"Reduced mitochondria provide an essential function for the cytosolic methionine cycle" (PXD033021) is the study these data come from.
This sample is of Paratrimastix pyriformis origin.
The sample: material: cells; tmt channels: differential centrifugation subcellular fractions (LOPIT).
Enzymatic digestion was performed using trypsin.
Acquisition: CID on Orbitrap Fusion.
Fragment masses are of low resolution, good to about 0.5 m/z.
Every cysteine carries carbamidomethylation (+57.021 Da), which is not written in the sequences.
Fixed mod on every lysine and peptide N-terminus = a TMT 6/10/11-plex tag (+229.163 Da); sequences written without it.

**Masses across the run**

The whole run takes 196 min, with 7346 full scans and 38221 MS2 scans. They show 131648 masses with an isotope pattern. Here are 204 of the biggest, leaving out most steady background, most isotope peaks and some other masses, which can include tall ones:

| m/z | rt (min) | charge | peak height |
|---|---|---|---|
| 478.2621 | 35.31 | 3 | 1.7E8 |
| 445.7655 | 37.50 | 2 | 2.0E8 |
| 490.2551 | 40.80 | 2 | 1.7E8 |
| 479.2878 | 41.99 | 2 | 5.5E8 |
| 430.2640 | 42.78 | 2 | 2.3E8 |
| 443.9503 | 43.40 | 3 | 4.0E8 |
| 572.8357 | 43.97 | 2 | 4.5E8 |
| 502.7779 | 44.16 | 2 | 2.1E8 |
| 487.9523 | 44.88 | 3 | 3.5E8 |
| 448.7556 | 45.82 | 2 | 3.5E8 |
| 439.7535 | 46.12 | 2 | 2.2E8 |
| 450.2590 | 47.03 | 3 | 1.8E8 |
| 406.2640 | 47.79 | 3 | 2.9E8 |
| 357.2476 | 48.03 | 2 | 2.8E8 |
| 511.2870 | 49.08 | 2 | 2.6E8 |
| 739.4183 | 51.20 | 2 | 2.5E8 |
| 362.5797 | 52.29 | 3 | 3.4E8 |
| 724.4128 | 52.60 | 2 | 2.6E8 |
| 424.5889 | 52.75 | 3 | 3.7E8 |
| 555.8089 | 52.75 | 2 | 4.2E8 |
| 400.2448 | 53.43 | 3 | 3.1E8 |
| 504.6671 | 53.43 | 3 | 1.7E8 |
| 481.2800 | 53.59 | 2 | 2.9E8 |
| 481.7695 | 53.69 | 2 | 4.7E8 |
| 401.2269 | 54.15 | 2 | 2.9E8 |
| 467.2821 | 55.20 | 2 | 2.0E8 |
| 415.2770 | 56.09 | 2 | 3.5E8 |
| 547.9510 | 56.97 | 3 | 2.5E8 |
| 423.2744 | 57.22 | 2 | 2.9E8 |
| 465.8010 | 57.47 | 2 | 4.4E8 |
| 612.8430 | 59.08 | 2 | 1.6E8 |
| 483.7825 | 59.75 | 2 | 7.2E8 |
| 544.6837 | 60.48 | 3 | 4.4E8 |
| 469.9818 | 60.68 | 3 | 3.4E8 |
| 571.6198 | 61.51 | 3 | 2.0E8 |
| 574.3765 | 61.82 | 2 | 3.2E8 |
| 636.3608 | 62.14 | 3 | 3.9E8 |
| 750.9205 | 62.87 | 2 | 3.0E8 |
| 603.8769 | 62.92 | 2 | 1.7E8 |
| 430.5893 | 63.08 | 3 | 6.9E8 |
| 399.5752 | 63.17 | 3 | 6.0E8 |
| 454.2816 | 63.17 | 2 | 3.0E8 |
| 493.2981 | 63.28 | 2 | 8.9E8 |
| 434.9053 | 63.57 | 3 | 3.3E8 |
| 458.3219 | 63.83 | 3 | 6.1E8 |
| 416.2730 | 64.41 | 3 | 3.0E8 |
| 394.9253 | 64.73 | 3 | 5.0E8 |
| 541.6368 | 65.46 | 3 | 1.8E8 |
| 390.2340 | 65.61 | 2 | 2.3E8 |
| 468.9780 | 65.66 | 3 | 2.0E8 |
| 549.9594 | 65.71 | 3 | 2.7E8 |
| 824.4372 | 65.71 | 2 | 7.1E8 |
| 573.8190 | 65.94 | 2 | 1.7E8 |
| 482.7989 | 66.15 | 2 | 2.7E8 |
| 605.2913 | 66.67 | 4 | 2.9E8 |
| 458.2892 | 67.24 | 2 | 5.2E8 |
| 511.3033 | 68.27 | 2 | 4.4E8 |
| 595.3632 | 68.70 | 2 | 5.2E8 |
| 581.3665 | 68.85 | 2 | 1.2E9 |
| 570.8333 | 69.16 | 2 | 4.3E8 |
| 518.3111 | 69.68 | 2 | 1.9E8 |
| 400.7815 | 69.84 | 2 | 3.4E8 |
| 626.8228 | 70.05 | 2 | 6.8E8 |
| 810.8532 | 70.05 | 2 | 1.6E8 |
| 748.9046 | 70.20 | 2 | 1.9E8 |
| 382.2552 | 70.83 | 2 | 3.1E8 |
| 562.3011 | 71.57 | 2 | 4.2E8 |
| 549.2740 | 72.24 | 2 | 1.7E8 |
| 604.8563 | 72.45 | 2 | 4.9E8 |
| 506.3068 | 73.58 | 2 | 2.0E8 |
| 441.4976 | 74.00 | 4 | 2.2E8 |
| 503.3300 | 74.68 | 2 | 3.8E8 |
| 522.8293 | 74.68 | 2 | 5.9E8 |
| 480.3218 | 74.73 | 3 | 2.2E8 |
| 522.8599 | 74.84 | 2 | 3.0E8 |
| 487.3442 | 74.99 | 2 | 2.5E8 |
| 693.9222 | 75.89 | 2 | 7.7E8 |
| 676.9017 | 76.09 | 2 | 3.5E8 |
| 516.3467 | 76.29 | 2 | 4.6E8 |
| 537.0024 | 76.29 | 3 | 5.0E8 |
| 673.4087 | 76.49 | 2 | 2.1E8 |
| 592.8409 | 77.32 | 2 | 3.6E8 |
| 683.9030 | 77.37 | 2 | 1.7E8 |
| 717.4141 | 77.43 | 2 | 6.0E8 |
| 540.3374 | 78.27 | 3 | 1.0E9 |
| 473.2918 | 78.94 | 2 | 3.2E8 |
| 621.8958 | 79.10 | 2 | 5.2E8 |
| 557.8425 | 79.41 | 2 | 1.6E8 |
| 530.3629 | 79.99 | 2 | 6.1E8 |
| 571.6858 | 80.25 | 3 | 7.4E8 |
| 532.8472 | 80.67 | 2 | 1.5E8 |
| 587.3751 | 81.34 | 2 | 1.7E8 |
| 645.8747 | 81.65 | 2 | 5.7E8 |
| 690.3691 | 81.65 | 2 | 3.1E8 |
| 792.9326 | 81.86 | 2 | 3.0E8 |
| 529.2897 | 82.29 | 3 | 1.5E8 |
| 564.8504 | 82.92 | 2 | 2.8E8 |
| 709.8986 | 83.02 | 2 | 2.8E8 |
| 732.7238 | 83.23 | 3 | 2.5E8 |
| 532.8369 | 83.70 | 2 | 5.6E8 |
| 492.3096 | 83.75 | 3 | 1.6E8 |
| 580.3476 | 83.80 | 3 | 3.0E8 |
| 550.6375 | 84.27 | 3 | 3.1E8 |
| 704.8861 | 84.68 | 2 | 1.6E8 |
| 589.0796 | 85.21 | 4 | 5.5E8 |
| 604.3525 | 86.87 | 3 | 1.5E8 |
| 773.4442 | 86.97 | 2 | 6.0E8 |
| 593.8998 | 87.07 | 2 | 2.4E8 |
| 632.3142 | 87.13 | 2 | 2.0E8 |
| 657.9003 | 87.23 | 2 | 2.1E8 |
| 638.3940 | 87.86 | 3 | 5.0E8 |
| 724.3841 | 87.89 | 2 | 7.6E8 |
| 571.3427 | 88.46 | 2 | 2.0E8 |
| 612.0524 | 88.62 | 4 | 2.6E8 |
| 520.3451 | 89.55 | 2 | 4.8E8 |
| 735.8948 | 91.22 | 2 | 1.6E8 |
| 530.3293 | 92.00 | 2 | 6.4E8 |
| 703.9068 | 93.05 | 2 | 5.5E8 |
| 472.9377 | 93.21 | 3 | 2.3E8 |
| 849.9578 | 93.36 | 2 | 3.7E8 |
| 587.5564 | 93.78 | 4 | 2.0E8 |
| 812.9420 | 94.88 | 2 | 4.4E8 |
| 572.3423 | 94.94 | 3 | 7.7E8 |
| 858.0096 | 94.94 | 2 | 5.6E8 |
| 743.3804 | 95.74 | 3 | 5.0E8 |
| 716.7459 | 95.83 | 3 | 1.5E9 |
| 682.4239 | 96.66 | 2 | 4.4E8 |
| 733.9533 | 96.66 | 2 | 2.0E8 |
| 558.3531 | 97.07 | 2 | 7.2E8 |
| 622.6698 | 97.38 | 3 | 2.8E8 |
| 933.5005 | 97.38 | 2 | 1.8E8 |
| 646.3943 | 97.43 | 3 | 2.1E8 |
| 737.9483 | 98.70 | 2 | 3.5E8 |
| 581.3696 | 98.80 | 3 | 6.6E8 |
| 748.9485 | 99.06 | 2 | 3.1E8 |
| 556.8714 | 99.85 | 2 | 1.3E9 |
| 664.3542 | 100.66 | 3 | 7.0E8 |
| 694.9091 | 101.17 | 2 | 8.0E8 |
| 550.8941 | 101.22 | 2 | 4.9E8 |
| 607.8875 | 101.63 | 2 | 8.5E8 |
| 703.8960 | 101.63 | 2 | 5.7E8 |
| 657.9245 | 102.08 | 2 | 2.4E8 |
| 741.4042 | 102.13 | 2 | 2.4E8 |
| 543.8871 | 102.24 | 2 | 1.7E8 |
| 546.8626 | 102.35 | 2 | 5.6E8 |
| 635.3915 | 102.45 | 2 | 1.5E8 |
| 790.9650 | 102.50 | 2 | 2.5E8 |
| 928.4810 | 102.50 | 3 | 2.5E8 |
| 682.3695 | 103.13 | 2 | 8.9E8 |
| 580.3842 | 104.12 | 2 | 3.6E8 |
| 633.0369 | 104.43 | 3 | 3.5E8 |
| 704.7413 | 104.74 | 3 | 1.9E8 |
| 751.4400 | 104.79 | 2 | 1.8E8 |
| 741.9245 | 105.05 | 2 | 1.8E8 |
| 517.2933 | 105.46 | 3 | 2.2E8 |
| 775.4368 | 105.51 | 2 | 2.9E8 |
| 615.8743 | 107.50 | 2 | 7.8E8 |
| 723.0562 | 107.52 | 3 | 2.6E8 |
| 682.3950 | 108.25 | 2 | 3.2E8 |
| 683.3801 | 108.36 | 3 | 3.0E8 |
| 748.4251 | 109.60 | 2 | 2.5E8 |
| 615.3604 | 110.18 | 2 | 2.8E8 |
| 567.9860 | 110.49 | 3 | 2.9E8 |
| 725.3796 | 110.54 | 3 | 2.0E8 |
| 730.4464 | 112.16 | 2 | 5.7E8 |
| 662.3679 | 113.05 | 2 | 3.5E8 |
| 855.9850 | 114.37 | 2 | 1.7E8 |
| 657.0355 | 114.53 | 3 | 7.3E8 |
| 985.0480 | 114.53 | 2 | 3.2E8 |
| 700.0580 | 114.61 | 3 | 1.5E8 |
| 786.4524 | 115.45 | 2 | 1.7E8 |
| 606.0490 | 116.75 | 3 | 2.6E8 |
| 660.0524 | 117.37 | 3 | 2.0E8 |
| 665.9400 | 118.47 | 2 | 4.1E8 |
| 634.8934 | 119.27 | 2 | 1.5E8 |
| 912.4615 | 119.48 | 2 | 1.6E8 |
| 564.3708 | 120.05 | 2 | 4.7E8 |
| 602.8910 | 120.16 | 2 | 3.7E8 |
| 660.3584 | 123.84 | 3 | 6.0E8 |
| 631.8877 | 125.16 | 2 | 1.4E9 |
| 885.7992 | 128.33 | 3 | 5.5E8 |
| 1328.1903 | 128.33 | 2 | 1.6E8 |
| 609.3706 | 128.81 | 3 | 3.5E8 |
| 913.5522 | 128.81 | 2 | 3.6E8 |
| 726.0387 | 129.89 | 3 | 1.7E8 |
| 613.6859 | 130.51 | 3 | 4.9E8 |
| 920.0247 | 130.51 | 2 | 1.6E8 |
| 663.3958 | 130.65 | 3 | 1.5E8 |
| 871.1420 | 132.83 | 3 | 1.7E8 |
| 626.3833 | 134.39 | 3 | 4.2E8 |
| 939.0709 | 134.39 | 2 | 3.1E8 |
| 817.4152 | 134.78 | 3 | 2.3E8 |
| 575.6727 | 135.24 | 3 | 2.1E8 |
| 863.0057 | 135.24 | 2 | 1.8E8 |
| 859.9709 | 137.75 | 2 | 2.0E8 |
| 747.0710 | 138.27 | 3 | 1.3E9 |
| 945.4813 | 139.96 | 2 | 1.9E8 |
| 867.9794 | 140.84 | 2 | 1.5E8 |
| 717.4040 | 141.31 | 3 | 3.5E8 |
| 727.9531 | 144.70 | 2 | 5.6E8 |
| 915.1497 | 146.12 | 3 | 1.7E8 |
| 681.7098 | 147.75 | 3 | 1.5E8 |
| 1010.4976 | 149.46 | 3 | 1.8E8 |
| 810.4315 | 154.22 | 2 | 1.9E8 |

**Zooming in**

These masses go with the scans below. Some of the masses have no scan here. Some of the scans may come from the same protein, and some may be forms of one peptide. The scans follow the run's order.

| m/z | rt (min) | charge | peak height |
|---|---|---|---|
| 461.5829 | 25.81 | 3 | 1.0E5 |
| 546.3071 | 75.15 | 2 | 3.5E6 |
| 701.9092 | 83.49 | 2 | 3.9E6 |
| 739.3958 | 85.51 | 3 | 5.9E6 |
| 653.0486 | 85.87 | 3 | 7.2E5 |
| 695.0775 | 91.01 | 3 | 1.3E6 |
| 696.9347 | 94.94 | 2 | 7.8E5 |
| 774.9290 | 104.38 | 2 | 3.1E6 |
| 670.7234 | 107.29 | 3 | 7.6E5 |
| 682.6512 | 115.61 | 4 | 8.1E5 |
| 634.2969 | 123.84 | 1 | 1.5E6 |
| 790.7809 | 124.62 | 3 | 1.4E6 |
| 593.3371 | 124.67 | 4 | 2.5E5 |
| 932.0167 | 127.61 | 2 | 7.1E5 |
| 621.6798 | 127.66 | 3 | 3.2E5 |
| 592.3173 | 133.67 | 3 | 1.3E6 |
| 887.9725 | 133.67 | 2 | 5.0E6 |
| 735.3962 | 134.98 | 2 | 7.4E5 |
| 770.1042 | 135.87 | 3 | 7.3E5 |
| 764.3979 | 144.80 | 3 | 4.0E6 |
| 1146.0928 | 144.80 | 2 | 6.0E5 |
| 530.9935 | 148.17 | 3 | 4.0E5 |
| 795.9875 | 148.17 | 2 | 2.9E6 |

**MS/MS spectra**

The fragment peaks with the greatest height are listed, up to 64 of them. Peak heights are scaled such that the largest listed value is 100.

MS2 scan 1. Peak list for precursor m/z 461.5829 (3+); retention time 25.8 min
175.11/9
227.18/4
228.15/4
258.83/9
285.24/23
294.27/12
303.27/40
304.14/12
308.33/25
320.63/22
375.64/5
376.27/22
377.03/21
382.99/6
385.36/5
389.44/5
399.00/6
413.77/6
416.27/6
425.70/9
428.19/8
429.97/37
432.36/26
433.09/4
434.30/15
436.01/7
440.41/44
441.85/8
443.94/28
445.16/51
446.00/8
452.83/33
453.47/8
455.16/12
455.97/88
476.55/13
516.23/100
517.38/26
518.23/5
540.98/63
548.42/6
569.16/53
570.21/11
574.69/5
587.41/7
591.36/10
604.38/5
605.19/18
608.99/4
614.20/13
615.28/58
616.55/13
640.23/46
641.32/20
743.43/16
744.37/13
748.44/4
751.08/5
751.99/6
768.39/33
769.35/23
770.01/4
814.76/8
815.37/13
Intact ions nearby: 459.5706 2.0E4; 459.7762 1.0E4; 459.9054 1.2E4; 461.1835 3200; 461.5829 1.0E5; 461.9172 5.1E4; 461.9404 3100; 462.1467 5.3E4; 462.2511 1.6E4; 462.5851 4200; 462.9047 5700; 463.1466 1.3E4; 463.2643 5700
Peak annotations: [(175.11, "y1"), (303.27, "y2"), (432.36, "y3"), (569.16, "y4"), (640.23, "y5"), (320.63, "y5^2"), (768.39, "y6"), (434.30, "y7^2"), (445.16, "b2"), (516.23, "b3"), (615.28, "b4"), (743.43, "b5"), (476.55, "b7^2"), (540.98, "b8^2"), (605.19, "b9^2"), (428.19, "b2-NH3"), (285.24, "y4^2 or y2-H2O"), (446.00, "b2 M+1"), (517.38, "b3 M+1"), (570.21, "y4 M+1"), (641.32, "y5 M+1")]
Best candidate: SQAVQAHEQR - 99%

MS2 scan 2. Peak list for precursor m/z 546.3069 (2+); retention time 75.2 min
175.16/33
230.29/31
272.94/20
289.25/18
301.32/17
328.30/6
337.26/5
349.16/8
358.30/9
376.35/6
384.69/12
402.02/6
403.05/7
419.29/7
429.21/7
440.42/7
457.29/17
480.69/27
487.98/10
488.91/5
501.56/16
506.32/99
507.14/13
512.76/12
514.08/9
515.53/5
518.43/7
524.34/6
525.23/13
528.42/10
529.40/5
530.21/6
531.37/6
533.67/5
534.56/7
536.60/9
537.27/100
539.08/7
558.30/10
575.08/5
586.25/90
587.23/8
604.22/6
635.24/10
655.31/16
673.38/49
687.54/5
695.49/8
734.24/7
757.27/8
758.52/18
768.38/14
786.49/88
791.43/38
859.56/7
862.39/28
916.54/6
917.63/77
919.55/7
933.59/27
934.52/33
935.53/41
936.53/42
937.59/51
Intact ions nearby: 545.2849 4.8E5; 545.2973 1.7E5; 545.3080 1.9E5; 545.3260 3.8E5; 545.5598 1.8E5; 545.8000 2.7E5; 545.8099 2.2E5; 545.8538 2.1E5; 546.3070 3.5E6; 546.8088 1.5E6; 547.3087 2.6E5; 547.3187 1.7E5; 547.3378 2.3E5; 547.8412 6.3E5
Peak annotations: [(175.16, "y1"), (419.29, "y3"), (506.32, "y4"), (635.24, "y5"), (791.43, "y7"), (301.32, "b1"), (358.30, "b2"), (457.29, "b3"), (586.25, "b4"), (673.38, "b5"), (786.49, "b6"), (917.63, "b7"), (289.25, "y2-NH3"), (655.31, "b5-H2O"), (768.38, "b6-H2O"), (758.52, "a6"), (537.27, "prec-H2O^2"), (507.14, "y4 M+1"), (587.23, "b4 M+1")]
Best candidate: AGVESLMR - 99%

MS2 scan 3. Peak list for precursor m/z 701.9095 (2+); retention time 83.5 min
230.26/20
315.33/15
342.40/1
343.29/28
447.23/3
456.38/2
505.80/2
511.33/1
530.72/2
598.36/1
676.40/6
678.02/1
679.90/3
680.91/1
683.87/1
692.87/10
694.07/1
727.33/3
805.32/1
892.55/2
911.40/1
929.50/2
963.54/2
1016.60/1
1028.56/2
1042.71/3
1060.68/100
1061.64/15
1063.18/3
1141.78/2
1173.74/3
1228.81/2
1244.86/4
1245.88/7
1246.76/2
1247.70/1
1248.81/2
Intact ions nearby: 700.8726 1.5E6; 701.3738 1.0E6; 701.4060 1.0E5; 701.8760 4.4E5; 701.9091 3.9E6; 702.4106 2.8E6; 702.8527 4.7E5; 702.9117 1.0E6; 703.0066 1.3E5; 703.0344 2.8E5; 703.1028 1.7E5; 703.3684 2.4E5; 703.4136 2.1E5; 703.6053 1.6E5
Peak annotations: [(676.40, "y6"), (892.55, "y8"), (447.23, "y8^2"), (1060.68, "y10"), (530.72, "y10^2"), (343.29, "b1"), (511.33, "b3"), (598.36, "b4"), (727.33, "b5"), (929.50, "b7"), (1028.56, "b8"), (1141.78, "b9"), (1042.71, "y10-H2O"), (315.33, "a1"), (692.87, "prec-H2O^2"), (1061.64, "y10 M+1")]
Best candidate: IPASETTVLSR - 99%

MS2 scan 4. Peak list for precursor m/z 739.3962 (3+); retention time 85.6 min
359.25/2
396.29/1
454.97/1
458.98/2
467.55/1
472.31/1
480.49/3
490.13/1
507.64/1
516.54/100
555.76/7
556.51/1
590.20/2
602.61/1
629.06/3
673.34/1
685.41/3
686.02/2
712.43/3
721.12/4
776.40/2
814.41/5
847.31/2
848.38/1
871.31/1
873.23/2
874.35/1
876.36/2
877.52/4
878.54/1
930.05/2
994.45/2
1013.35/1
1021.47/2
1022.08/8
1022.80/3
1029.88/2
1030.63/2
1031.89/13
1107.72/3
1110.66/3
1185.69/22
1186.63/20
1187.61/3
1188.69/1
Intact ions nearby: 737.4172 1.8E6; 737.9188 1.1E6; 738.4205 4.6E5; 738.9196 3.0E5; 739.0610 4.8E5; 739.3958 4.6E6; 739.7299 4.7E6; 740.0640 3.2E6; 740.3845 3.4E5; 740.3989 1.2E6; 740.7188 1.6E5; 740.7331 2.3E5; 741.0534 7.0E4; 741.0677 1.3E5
Peak annotations: [(590.20, "y4"), (847.31, "y7"), (1185.69, "y10"), (873.23, "y13^2"), (1031.89, "b5"), (516.54, "b5^2"), (629.06, "b7^2"), (685.41, "b8^2"), (721.12, "b9^2"), (1021.47, "b14^2"), (1110.66, "b6-H2O"), (848.38, "y7 M+1"), (1186.63, "y10 M+1")]
Best candidate: ELSKDPQLAGENWDR - 99%

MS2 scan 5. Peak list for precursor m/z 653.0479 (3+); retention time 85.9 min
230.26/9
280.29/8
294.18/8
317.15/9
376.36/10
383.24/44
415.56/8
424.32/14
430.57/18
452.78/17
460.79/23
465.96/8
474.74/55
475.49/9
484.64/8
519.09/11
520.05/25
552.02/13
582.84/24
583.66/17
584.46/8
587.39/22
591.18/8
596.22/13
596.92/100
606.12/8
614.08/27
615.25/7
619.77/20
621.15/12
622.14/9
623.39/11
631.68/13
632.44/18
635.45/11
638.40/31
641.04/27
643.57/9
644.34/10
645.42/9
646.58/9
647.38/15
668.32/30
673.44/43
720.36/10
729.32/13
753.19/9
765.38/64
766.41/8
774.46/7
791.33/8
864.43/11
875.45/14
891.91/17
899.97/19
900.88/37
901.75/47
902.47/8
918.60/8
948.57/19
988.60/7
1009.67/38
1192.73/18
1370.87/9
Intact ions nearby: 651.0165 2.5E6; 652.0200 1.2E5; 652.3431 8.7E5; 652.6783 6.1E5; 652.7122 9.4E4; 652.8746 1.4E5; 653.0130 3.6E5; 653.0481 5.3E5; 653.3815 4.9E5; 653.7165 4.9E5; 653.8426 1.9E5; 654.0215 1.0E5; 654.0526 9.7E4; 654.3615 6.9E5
Peak annotations: [(668.32, "y6"), (765.38, "y7"), (383.24, "y7^2"), (1009.67, "y9"), (587.39, "b1"), (294.18, "b1^2"), (424.32, "b3^2"), (948.57, "b4"), (474.74, "b4^2"), (1192.73, "b6"), (596.92, "b6^2"), (729.32, "b9^2"), (891.91, "b12^2"), (720.36, "b9-H2O^2"), (647.38, "prec-H2O^3"), (766.41, "y7 M+1")]
Best candidate: KPYTPFPPAPVER - 99%

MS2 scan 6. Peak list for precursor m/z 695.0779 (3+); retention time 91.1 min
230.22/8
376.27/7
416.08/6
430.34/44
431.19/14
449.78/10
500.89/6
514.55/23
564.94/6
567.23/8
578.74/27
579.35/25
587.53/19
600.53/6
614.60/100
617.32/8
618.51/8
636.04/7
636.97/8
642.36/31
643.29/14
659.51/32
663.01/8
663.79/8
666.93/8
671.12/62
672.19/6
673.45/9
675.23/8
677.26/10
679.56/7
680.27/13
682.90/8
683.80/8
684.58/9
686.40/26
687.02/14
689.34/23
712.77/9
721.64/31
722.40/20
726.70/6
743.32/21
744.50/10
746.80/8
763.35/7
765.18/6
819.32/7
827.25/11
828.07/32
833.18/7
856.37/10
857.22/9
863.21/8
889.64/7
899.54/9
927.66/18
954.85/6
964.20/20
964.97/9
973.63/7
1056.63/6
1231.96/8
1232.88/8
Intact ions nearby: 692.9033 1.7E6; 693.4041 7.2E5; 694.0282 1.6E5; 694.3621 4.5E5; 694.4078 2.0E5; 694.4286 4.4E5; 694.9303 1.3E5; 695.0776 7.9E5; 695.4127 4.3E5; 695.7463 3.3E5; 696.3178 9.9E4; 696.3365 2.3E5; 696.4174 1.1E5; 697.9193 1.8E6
Peak annotations: [(430.34, "y4"), (642.36, "y6"), (743.32, "y7"), (856.37, "y8"), (927.66, "y9"), (1056.63, "y10"), (587.53, "b1"), (684.58, "b2"), (449.78, "b4^2"), (514.55, "b5^2"), (578.74, "b6^2"), (614.60, "b7^2"), (671.12, "b8^2"), (721.64, "b9^2"), (863.21, "b12^2"), (889.64, "b13-H2O^2"), (689.34, "prec-H2O^3"), (431.19, "y4 M+1"), (643.29, "y6 M+1"), (744.50, "y7 M+1")]
Best candidate: KPLTEEAITPDAALR - 99%

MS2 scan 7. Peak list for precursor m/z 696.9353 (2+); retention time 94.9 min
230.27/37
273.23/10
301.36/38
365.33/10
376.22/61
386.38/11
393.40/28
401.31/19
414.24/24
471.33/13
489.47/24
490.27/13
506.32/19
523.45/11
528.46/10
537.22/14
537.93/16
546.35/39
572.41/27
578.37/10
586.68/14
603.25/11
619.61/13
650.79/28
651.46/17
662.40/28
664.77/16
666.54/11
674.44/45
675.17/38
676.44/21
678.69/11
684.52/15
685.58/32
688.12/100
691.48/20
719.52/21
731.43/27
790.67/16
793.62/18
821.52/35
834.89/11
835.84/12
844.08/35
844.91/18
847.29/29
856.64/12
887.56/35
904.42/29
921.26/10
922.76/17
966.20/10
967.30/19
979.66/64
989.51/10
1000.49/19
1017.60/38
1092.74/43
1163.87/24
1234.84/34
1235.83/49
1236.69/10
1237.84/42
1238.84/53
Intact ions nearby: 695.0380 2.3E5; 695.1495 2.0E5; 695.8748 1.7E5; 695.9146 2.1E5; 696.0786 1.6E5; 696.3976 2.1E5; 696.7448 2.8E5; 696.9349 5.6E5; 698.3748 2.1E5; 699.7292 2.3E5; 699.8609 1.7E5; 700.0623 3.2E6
Peak annotations: [(376.22, "y1"), (489.47, "y2"), (546.35, "y3"), (674.44, "y4"), (821.52, "y5"), (922.76, "y6"), (979.66, "y7"), (1092.74, "y8"), (301.36, "b1"), (414.24, "b2"), (471.33, "b3"), (572.41, "b4"), (719.52, "b5"), (904.42, "b7"), (1017.60, "b8"), (528.46, "y3-H2O"), (1000.49, "b8-NH3"), (273.23, "a1"), (386.38, "a2"), (688.12, "prec-H2O^2")]
Best candidate: AIGTFQGIK - 99%

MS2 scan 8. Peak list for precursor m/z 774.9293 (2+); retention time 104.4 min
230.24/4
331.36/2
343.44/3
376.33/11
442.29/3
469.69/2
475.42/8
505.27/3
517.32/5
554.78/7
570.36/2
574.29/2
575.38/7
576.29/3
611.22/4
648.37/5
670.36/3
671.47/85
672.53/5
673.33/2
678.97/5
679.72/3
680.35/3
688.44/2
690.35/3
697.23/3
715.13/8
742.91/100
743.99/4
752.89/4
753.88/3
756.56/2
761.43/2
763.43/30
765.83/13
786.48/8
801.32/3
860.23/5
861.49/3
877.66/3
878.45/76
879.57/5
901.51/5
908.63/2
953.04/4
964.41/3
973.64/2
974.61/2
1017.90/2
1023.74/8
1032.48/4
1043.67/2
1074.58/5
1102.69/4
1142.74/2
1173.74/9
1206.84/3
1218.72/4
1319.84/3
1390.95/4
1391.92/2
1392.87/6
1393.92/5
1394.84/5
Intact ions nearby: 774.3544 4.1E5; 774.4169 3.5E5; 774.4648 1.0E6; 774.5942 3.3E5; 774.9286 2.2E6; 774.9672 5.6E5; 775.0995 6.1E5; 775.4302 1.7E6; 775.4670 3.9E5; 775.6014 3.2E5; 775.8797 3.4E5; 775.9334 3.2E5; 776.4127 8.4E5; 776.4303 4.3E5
Peak annotations: [(376.33, "y1"), (475.42, "y2"), (671.47, "y4"), (786.48, "y5"), (901.51, "y6"), (1218.72, "y8"), (331.36, "b1"), (517.32, "b2"), (648.37, "b3"), (763.43, "b4"), (878.45, "b5"), (1074.58, "b7"), (1173.74, "b8"), (765.83, "prec-H2O^2"), (672.53, "y4 M+1"), (879.57, "b5 M+1")]
Best candidate: TWMDDPVVK - 99%

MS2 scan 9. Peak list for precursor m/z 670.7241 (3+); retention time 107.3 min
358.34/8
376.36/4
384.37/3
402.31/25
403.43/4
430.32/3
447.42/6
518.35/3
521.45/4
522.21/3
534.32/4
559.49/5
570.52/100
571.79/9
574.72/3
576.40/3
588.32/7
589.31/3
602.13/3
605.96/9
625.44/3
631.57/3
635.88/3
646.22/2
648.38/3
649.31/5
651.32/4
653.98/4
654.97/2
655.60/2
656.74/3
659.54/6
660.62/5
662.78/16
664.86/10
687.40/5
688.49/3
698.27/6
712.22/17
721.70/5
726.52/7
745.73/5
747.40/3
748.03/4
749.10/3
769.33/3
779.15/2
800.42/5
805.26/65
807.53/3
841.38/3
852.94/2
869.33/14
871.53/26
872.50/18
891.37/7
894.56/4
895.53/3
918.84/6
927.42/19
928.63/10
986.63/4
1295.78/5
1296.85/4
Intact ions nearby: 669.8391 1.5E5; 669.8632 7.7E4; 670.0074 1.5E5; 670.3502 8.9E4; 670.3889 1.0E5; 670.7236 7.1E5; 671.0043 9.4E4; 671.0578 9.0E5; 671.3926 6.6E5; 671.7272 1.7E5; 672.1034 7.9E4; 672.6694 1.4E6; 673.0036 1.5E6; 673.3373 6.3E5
Peak annotations: [(402.31, "y3"), (588.32, "y5"), (687.40, "y6"), (800.42, "y7"), (871.53, "y8"), (986.63, "y9"), (1295.78, "y12"), (648.38, "y12^2"), (726.52, "y13^2"), (430.32, "b2"), (570.52, "b8^2"), (605.96, "b9^2"), (662.78, "b10^2"), (712.22, "b11^2"), (805.26, "b13^2"), (869.33, "b14^2"), (894.56, "b6-NH3"), (664.86, "prec-H2O^3"), (403.43, "y3 M+1"), (589.31, "y5 M+1"), (872.50, "y8 M+1"), (1296.85, "y12 M+1")]
Best candidate: SLERPVIDALVADQVR - 99%

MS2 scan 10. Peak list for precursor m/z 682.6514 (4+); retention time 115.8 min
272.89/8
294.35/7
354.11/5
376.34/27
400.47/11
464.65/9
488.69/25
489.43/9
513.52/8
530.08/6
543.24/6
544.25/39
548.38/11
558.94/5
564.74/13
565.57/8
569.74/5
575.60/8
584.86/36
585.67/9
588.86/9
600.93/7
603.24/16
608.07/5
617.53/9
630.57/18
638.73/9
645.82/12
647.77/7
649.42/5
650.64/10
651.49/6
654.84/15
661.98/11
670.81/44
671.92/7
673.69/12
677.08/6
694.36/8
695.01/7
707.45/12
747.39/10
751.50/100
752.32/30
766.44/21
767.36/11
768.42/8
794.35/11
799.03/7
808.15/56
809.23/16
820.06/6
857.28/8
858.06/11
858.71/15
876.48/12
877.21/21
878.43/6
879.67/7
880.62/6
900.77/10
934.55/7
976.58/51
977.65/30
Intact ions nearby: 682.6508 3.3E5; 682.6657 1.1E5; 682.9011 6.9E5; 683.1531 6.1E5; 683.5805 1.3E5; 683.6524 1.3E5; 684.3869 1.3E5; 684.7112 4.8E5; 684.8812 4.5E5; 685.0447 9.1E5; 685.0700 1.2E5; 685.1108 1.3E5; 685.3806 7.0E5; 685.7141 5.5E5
Peak annotations: [(376.34, "y1"), (489.43, "y2"), (603.24, "y3"), (766.44, "y4"), (879.67, "y5"), (976.58, "y6"), (670.81, "y9^2"), (900.77, "y13^2"), (294.35, "b1^2"), (400.47, "b3^2"), (564.74, "b6^2"), (630.57, "b7^2"), (694.36, "b8^2"), (751.50, "b9^2"), (808.15, "b10^2"), (876.48, "b11^2"), (584.86, "b11^3"), (747.39, "b15^3"), (767.36, "y4 M+1"), (977.65, "y6 M+1")]
Best candidate: KIVEEAMQNIHPIYNIK - 99%

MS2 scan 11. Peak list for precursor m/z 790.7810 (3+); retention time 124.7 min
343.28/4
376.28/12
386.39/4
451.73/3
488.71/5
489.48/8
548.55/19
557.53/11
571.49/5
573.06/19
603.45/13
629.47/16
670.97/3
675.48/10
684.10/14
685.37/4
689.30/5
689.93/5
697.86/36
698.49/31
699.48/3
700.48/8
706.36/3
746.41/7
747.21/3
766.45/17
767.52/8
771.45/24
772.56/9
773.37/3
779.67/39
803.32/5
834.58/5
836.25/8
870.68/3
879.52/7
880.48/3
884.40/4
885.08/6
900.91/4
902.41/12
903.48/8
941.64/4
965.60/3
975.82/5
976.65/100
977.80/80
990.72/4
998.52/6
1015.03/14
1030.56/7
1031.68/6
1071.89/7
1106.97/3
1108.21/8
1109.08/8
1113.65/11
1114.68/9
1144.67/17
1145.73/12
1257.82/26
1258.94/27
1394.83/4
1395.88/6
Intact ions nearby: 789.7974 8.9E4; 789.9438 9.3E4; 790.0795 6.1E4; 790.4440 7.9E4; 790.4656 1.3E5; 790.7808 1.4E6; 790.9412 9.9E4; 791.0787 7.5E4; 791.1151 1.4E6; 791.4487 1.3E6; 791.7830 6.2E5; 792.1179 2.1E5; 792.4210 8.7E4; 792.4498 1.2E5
Against scan 10, the neutral mass is about 357.26 Da lighter. Shared peaks include that scan's y1, y2, y3, y4, y5, y6 and y9^2. Shifted by that mass, divided by the ion's charge: that scan's b9^2 to 573.06 (b8^2 here), b10^2 to 629.47 (b9^2 here), b11^2 to 697.86 (b10^2 here).
Peak annotations: [(376.28, "y1"), (489.48, "y2"), (603.45, "y3"), (766.45, "y4"), (879.52, "y5"), (976.65, "y6"), (1113.65, "y7"), (557.53, "y7^2"), (670.97, "y9^2"), (1015.03, "y15^2"), (343.28, "b1"), (571.49, "b3"), (700.48, "b4"), (771.45, "b5"), (902.41, "b6"), (1030.56, "b7"), (1144.67, "b8"), (573.06, "b8^2"), (1257.82, "b9"), (629.47, "b9^2"), (1394.83, "b10"), (697.86, "b10^2"), (746.41, "b11^2"), (941.64, "b14^2"), (767.52, "y4 M+1"), (772.56, "b5 M+1"), (880.48, "y5 M+1"), (903.48, "b6 M+1"), (1114.68, "y7 M+1"), (1145.73, "b8 M+1")]
Best candidate: IVEEAMQNIHPIYNIK - 99%

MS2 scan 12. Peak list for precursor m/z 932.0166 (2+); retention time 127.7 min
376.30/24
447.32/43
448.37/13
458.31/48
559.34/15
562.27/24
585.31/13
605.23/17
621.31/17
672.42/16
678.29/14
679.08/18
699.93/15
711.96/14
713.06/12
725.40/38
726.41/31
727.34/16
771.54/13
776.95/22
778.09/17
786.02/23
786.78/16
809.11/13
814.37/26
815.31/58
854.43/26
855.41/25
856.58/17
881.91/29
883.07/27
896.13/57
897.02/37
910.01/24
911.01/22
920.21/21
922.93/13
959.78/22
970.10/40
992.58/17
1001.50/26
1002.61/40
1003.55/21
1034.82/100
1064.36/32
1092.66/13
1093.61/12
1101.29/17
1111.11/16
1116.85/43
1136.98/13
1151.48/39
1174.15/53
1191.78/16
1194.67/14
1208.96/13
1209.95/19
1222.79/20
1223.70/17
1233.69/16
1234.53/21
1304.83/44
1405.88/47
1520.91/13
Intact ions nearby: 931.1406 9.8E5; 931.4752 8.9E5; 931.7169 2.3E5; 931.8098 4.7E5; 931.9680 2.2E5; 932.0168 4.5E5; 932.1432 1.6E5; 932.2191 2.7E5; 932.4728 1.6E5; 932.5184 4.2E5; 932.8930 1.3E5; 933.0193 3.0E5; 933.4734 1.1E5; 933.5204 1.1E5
Peak annotations: [(585.31, "y5"), (672.42, "y6"), (771.54, "y7"), (1304.83, "y11"), (1405.88, "y12"), (1520.91, "y13"), (458.31, "b2"), (559.34, "b3"), (1092.66, "b7"), (1191.78, "b8"), (922.93, "prec-H2O^2")]
Best candidate: LDTPCYLVSPITVR - 90%

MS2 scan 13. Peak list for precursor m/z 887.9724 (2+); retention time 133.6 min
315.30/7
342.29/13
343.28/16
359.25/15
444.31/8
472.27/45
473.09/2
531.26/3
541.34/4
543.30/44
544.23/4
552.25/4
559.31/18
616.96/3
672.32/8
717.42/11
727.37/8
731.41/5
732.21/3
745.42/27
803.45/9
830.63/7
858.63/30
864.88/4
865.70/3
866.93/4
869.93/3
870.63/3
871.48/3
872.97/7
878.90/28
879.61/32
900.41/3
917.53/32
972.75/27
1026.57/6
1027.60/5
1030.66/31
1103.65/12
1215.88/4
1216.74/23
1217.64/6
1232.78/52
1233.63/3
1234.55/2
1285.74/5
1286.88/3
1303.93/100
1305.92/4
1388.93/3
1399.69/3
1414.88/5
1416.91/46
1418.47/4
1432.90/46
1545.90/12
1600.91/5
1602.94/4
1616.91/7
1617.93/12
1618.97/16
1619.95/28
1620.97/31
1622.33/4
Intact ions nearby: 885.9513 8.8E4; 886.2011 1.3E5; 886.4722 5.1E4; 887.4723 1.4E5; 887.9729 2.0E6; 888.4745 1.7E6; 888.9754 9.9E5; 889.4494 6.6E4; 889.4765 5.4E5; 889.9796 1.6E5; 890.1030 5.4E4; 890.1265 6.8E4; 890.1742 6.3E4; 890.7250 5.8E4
Peak annotations: [(359.25, "y3"), (543.30, "y5"), (672.32, "y6"), (803.45, "y7"), (917.53, "y8"), (1030.66, "y9"), (1216.74, "y10"), (1303.93, "y11"), (1432.90, "y12"), (343.28, "b1"), (559.31, "b3"), (745.42, "b4"), (858.63, "b5"), (972.75, "b6"), (1103.65, "b7"), (1232.78, "b8"), (1416.91, "b10"), (1600.91, "b12"), (342.29, "y3-NH3"), (900.41, "y8-NH3"), (1414.88, "y12-H2O"), (541.34, "b3-H2O"), (727.37, "b4-H2O"), (1215.88, "b8-NH3"), (1399.69, "b10-NH3"), (315.30, "a1"), (444.31, "a2"), (531.26, "a3"), (830.63, "a5"), (1388.93, "a10"), (472.27, "y4 or b2"), (878.90, "prec-H2O^2"), (544.23, "y5 M+1"), (1217.64, "y10 M+1"), (1233.63, "b8 M+1")]
Best candidate: LESWINMEALPSR - 99%

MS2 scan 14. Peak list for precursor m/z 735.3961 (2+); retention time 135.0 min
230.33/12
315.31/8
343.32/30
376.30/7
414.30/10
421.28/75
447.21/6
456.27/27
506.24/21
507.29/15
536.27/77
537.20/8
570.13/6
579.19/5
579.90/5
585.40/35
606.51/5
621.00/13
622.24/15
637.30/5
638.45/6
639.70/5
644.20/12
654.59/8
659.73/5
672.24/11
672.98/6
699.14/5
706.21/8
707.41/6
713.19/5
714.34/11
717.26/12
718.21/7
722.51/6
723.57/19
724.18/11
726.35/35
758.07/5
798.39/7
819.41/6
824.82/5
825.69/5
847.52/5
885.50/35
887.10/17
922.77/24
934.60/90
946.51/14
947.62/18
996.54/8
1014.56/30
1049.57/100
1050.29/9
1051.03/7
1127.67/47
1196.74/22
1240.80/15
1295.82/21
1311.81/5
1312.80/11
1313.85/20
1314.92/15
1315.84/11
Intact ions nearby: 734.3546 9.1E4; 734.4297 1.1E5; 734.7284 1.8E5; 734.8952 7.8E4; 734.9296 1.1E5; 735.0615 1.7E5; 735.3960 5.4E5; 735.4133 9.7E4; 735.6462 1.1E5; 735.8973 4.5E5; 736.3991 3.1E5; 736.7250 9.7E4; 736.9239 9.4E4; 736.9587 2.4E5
Peak annotations: [(421.28, "y3"), (536.27, "y4"), (798.39, "y6"), (885.50, "y7"), (1014.56, "y8"), (1127.67, "y9"), (343.32, "b1"), (456.27, "b2"), (585.40, "b3"), (819.41, "b5"), (934.60, "b6"), (1049.57, "b7"), (1196.74, "b8"), (1295.82, "b9"), (996.54, "y8-H2O"), (654.59, "b4-H2O"), (315.31, "a1"), (726.35, "prec-H2O^2"), (537.20, "y4 M+1")]
Best candidate: LIESFDDFVR - 99%

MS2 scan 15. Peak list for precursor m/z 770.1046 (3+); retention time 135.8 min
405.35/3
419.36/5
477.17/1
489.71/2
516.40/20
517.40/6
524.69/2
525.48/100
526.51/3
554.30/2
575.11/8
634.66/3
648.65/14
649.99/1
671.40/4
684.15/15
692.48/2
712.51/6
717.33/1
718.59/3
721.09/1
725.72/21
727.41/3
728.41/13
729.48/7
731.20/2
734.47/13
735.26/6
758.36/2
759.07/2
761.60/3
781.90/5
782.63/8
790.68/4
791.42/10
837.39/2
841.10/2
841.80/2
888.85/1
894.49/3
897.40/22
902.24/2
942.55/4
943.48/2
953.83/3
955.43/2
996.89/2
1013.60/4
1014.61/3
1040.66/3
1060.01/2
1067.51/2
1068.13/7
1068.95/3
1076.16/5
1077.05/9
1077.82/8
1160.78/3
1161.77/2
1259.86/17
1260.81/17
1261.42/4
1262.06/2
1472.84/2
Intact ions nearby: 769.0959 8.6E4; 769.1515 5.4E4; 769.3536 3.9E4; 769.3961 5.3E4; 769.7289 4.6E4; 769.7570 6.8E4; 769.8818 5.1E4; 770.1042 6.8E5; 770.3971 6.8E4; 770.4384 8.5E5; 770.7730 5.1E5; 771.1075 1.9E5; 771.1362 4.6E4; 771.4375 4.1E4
Peak annotations: [(516.40, "y4"), (728.41, "y6"), (942.55, "y8"), (1013.60, "y9"), (1160.78, "y10"), (1259.86, "y11"), (837.39, "b3"), (419.36, "b3^2"), (525.48, "b5^2"), (575.11, "b6^2"), (648.65, "b7^2"), (684.15, "b8^2"), (734.47, "b9^2"), (791.42, "b10^2"), (897.40, "b12^2"), (953.83, "b13^2"), (727.41, "y13-H2O^2"), (725.72, "b9-H2O^2"), (517.40, "y4 M+1"), (729.48, "y6 M+1"), (943.48, "y8 M+1"), (1014.61, "y9 M+1"), (1161.77, "y10 M+1")]
Best candidate: SYKPDVFATIPDILDR - 99%

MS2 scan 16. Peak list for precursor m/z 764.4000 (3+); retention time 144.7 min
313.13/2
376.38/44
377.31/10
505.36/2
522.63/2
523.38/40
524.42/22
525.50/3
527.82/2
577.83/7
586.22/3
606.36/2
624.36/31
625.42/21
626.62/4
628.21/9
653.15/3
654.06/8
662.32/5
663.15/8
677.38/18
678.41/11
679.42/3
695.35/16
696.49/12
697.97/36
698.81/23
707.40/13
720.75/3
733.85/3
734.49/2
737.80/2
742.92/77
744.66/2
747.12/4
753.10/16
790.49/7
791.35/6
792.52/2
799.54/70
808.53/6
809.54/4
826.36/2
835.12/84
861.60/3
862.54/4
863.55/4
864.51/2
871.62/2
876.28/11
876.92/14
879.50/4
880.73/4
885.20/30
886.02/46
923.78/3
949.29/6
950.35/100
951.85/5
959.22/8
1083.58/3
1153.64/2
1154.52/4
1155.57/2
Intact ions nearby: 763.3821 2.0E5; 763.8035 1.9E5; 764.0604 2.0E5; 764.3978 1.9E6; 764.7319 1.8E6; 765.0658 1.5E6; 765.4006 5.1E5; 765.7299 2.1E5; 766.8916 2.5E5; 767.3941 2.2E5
Peak annotations: [(376.38, "y1"), (523.38, "y2"), (624.36, "y3"), (695.35, "y4"), (808.53, "y5"), (879.50, "y6"), (950.35, "y7"), (653.15, "b3"), (1153.64, "b7"), (628.21, "b8^2"), (505.36, "y2-H2O"), (606.36, "y3-H2O"), (677.38, "y4-H2O"), (861.60, "y6-H2O"), (862.54, "y6-NH3"), (697.97, "b10-H2O^2 or y11^2"), (885.20, "b14^2 or y14^2"), (377.31, "y1 M+1")]
Best candidate: EYMENWATSAALATFK - 99%

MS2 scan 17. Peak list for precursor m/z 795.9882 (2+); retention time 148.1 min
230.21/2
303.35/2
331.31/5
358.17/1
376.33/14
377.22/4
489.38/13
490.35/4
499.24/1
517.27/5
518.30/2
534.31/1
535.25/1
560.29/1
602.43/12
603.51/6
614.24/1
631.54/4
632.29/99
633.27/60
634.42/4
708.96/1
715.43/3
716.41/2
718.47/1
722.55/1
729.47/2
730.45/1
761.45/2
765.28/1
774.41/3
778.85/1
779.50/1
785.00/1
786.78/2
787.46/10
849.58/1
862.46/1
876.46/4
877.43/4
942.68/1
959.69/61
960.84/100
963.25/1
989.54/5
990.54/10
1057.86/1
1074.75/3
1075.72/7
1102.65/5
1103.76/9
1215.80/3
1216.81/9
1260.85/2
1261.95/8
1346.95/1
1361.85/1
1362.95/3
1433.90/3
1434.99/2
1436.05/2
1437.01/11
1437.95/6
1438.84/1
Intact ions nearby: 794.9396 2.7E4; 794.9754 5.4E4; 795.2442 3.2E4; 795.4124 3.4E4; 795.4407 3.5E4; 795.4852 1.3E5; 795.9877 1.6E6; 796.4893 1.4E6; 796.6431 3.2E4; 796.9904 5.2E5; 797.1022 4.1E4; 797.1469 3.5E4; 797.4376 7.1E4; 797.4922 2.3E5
Peak annotations: [(376.33, "y1"), (489.38, "y2"), (602.43, "y3"), (715.43, "y4"), (959.69, "y6"), (1074.75, "y7"), (1260.85, "y8"), (331.31, "b1"), (517.27, "b2"), (632.29, "b3"), (876.46, "b5"), (989.54, "b6"), (1102.65, "b7"), (1215.80, "b8"), (377.22, "y1 M+1"), (490.35, "y2 M+1"), (518.30, "b2 M+1"), (603.51, "y3 M+1"), (716.41, "y4 M+1")]
Best candidate: TWDPFIIIK - 99%

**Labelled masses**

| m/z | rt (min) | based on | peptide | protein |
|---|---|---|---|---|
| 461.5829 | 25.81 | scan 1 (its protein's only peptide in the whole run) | SQAVQAHEQR | Radial spoke protein 3 (A0ABQ8UPA8) (rests on one peptide) |
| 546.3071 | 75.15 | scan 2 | AGVESLMR | Eukaryotic translation initiation factor 4G (A0ABQ8URW8) |
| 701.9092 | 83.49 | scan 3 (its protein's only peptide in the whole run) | IPASETTVLSR | Cilia- and flagella-associated protein 45 (A0ABQ8UL05) (rests on one peptide) |
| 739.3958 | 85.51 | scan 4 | ELSKDPQLAGENWDR | KRR1 small subunit processome component (A0ABQ8UPA3) |
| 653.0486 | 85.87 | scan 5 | KPYTPFPPAPVER | KRR1 small subunit processome component (A0ABQ8UPA3) |
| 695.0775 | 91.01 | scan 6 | KPLTEEAITPDAALR | Ubiquitin conjugation factor E4 A (A0ABQ8UP37) |
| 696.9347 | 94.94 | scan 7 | AIGTFQGIK | KRR1 small subunit processome component (A0ABQ8UPA3) |
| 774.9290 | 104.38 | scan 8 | TWMDDPVVK | Eukaryotic translation initiation factor 4G (A0ABQ8URW8) |
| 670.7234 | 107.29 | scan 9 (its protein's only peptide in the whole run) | SLERPVIDALVADQVR | Ubiquitin carboxyl-terminal hydrolase (A0ABQ8UTS0) (rests on one peptide) |
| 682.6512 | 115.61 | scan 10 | KIVEEAMQNIHPIYNIK | KRR1 small subunit processome component (A0ABQ8UPA3) |
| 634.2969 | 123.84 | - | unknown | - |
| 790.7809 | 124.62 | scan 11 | IVEEAMQNIHPIYNIK | KRR1 small subunit processome component (A0ABQ8UPA3) |
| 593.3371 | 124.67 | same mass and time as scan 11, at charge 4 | IVEEAMQNIHPIYNIK | KRR1 small subunit processome component (A0ABQ8UPA3) |
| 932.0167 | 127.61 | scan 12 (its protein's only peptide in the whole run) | LDTPCYLVSPITVR | Xanthine and CO dehydrogenases maturation factor (A0ABQ8UF04) (rests on one peptide) |
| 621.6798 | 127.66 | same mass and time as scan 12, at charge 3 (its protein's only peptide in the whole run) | LDTPCYLVSPITVR | Xanthine and CO dehydrogenases maturation factor (A0ABQ8UF04) (rests on one peptide) |
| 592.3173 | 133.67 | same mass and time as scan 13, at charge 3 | LESWINMEALPSR | Eukaryotic translation initiation factor 4G (A0ABQ8URW8) |
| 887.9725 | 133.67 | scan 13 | LESWINMEALPSR | Eukaryotic translation initiation factor 4G (A0ABQ8URW8) |
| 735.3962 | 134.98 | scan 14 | LIESFDDFVR | Eukaryotic translation initiation factor 4G (A0ABQ8URW8) |
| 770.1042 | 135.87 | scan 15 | SYKPDVFATIPDILDR | Ubiquitin conjugation factor E4 A (A0ABQ8UP37) |
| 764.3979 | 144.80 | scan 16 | EYMENWATSAALATFK | Eukaryotic translation initiation factor 4G (A0ABQ8URW8) |
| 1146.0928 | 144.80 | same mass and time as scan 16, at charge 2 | EYMENWATSAALATFK | Eukaryotic translation initiation factor 4G (A0ABQ8URW8) |
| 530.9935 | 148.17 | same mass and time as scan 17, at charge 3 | TWDPFIIIK | KRR1 small subunit processome component (A0ABQ8UPA3) |
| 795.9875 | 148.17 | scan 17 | TWDPFIIIK | KRR1 small subunit processome component (A0ABQ8UPA3) |

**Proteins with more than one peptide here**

- Scans 2, 8, 13, 14 and 16: 5 peptides of Eukaryotic translation initiation factor 4G (PAPYR_1561, A0ABQ8URW8). These scans cover residues 631-643, 926-933, 987-1002, 1068-1077 and 1295-1303 of its 1333 residues.
- Scans 4, 5, 7, 10, 11 and 17: 6 peptides of KRR1 small subunit processome component (PAPYR_3684, A0ABQ8UPA3). These scans cover residues 106-114, 191-199, 203-219, 226-240 and 282-294 of its 406 residues.
- Scans 6 and 15: 2 peptides of Ubiquitin conjugation factor E4 A (PAPYR_2790, A0ABQ8UP37). These scans cover residues 25-40 and 157-171 of its 191 residues.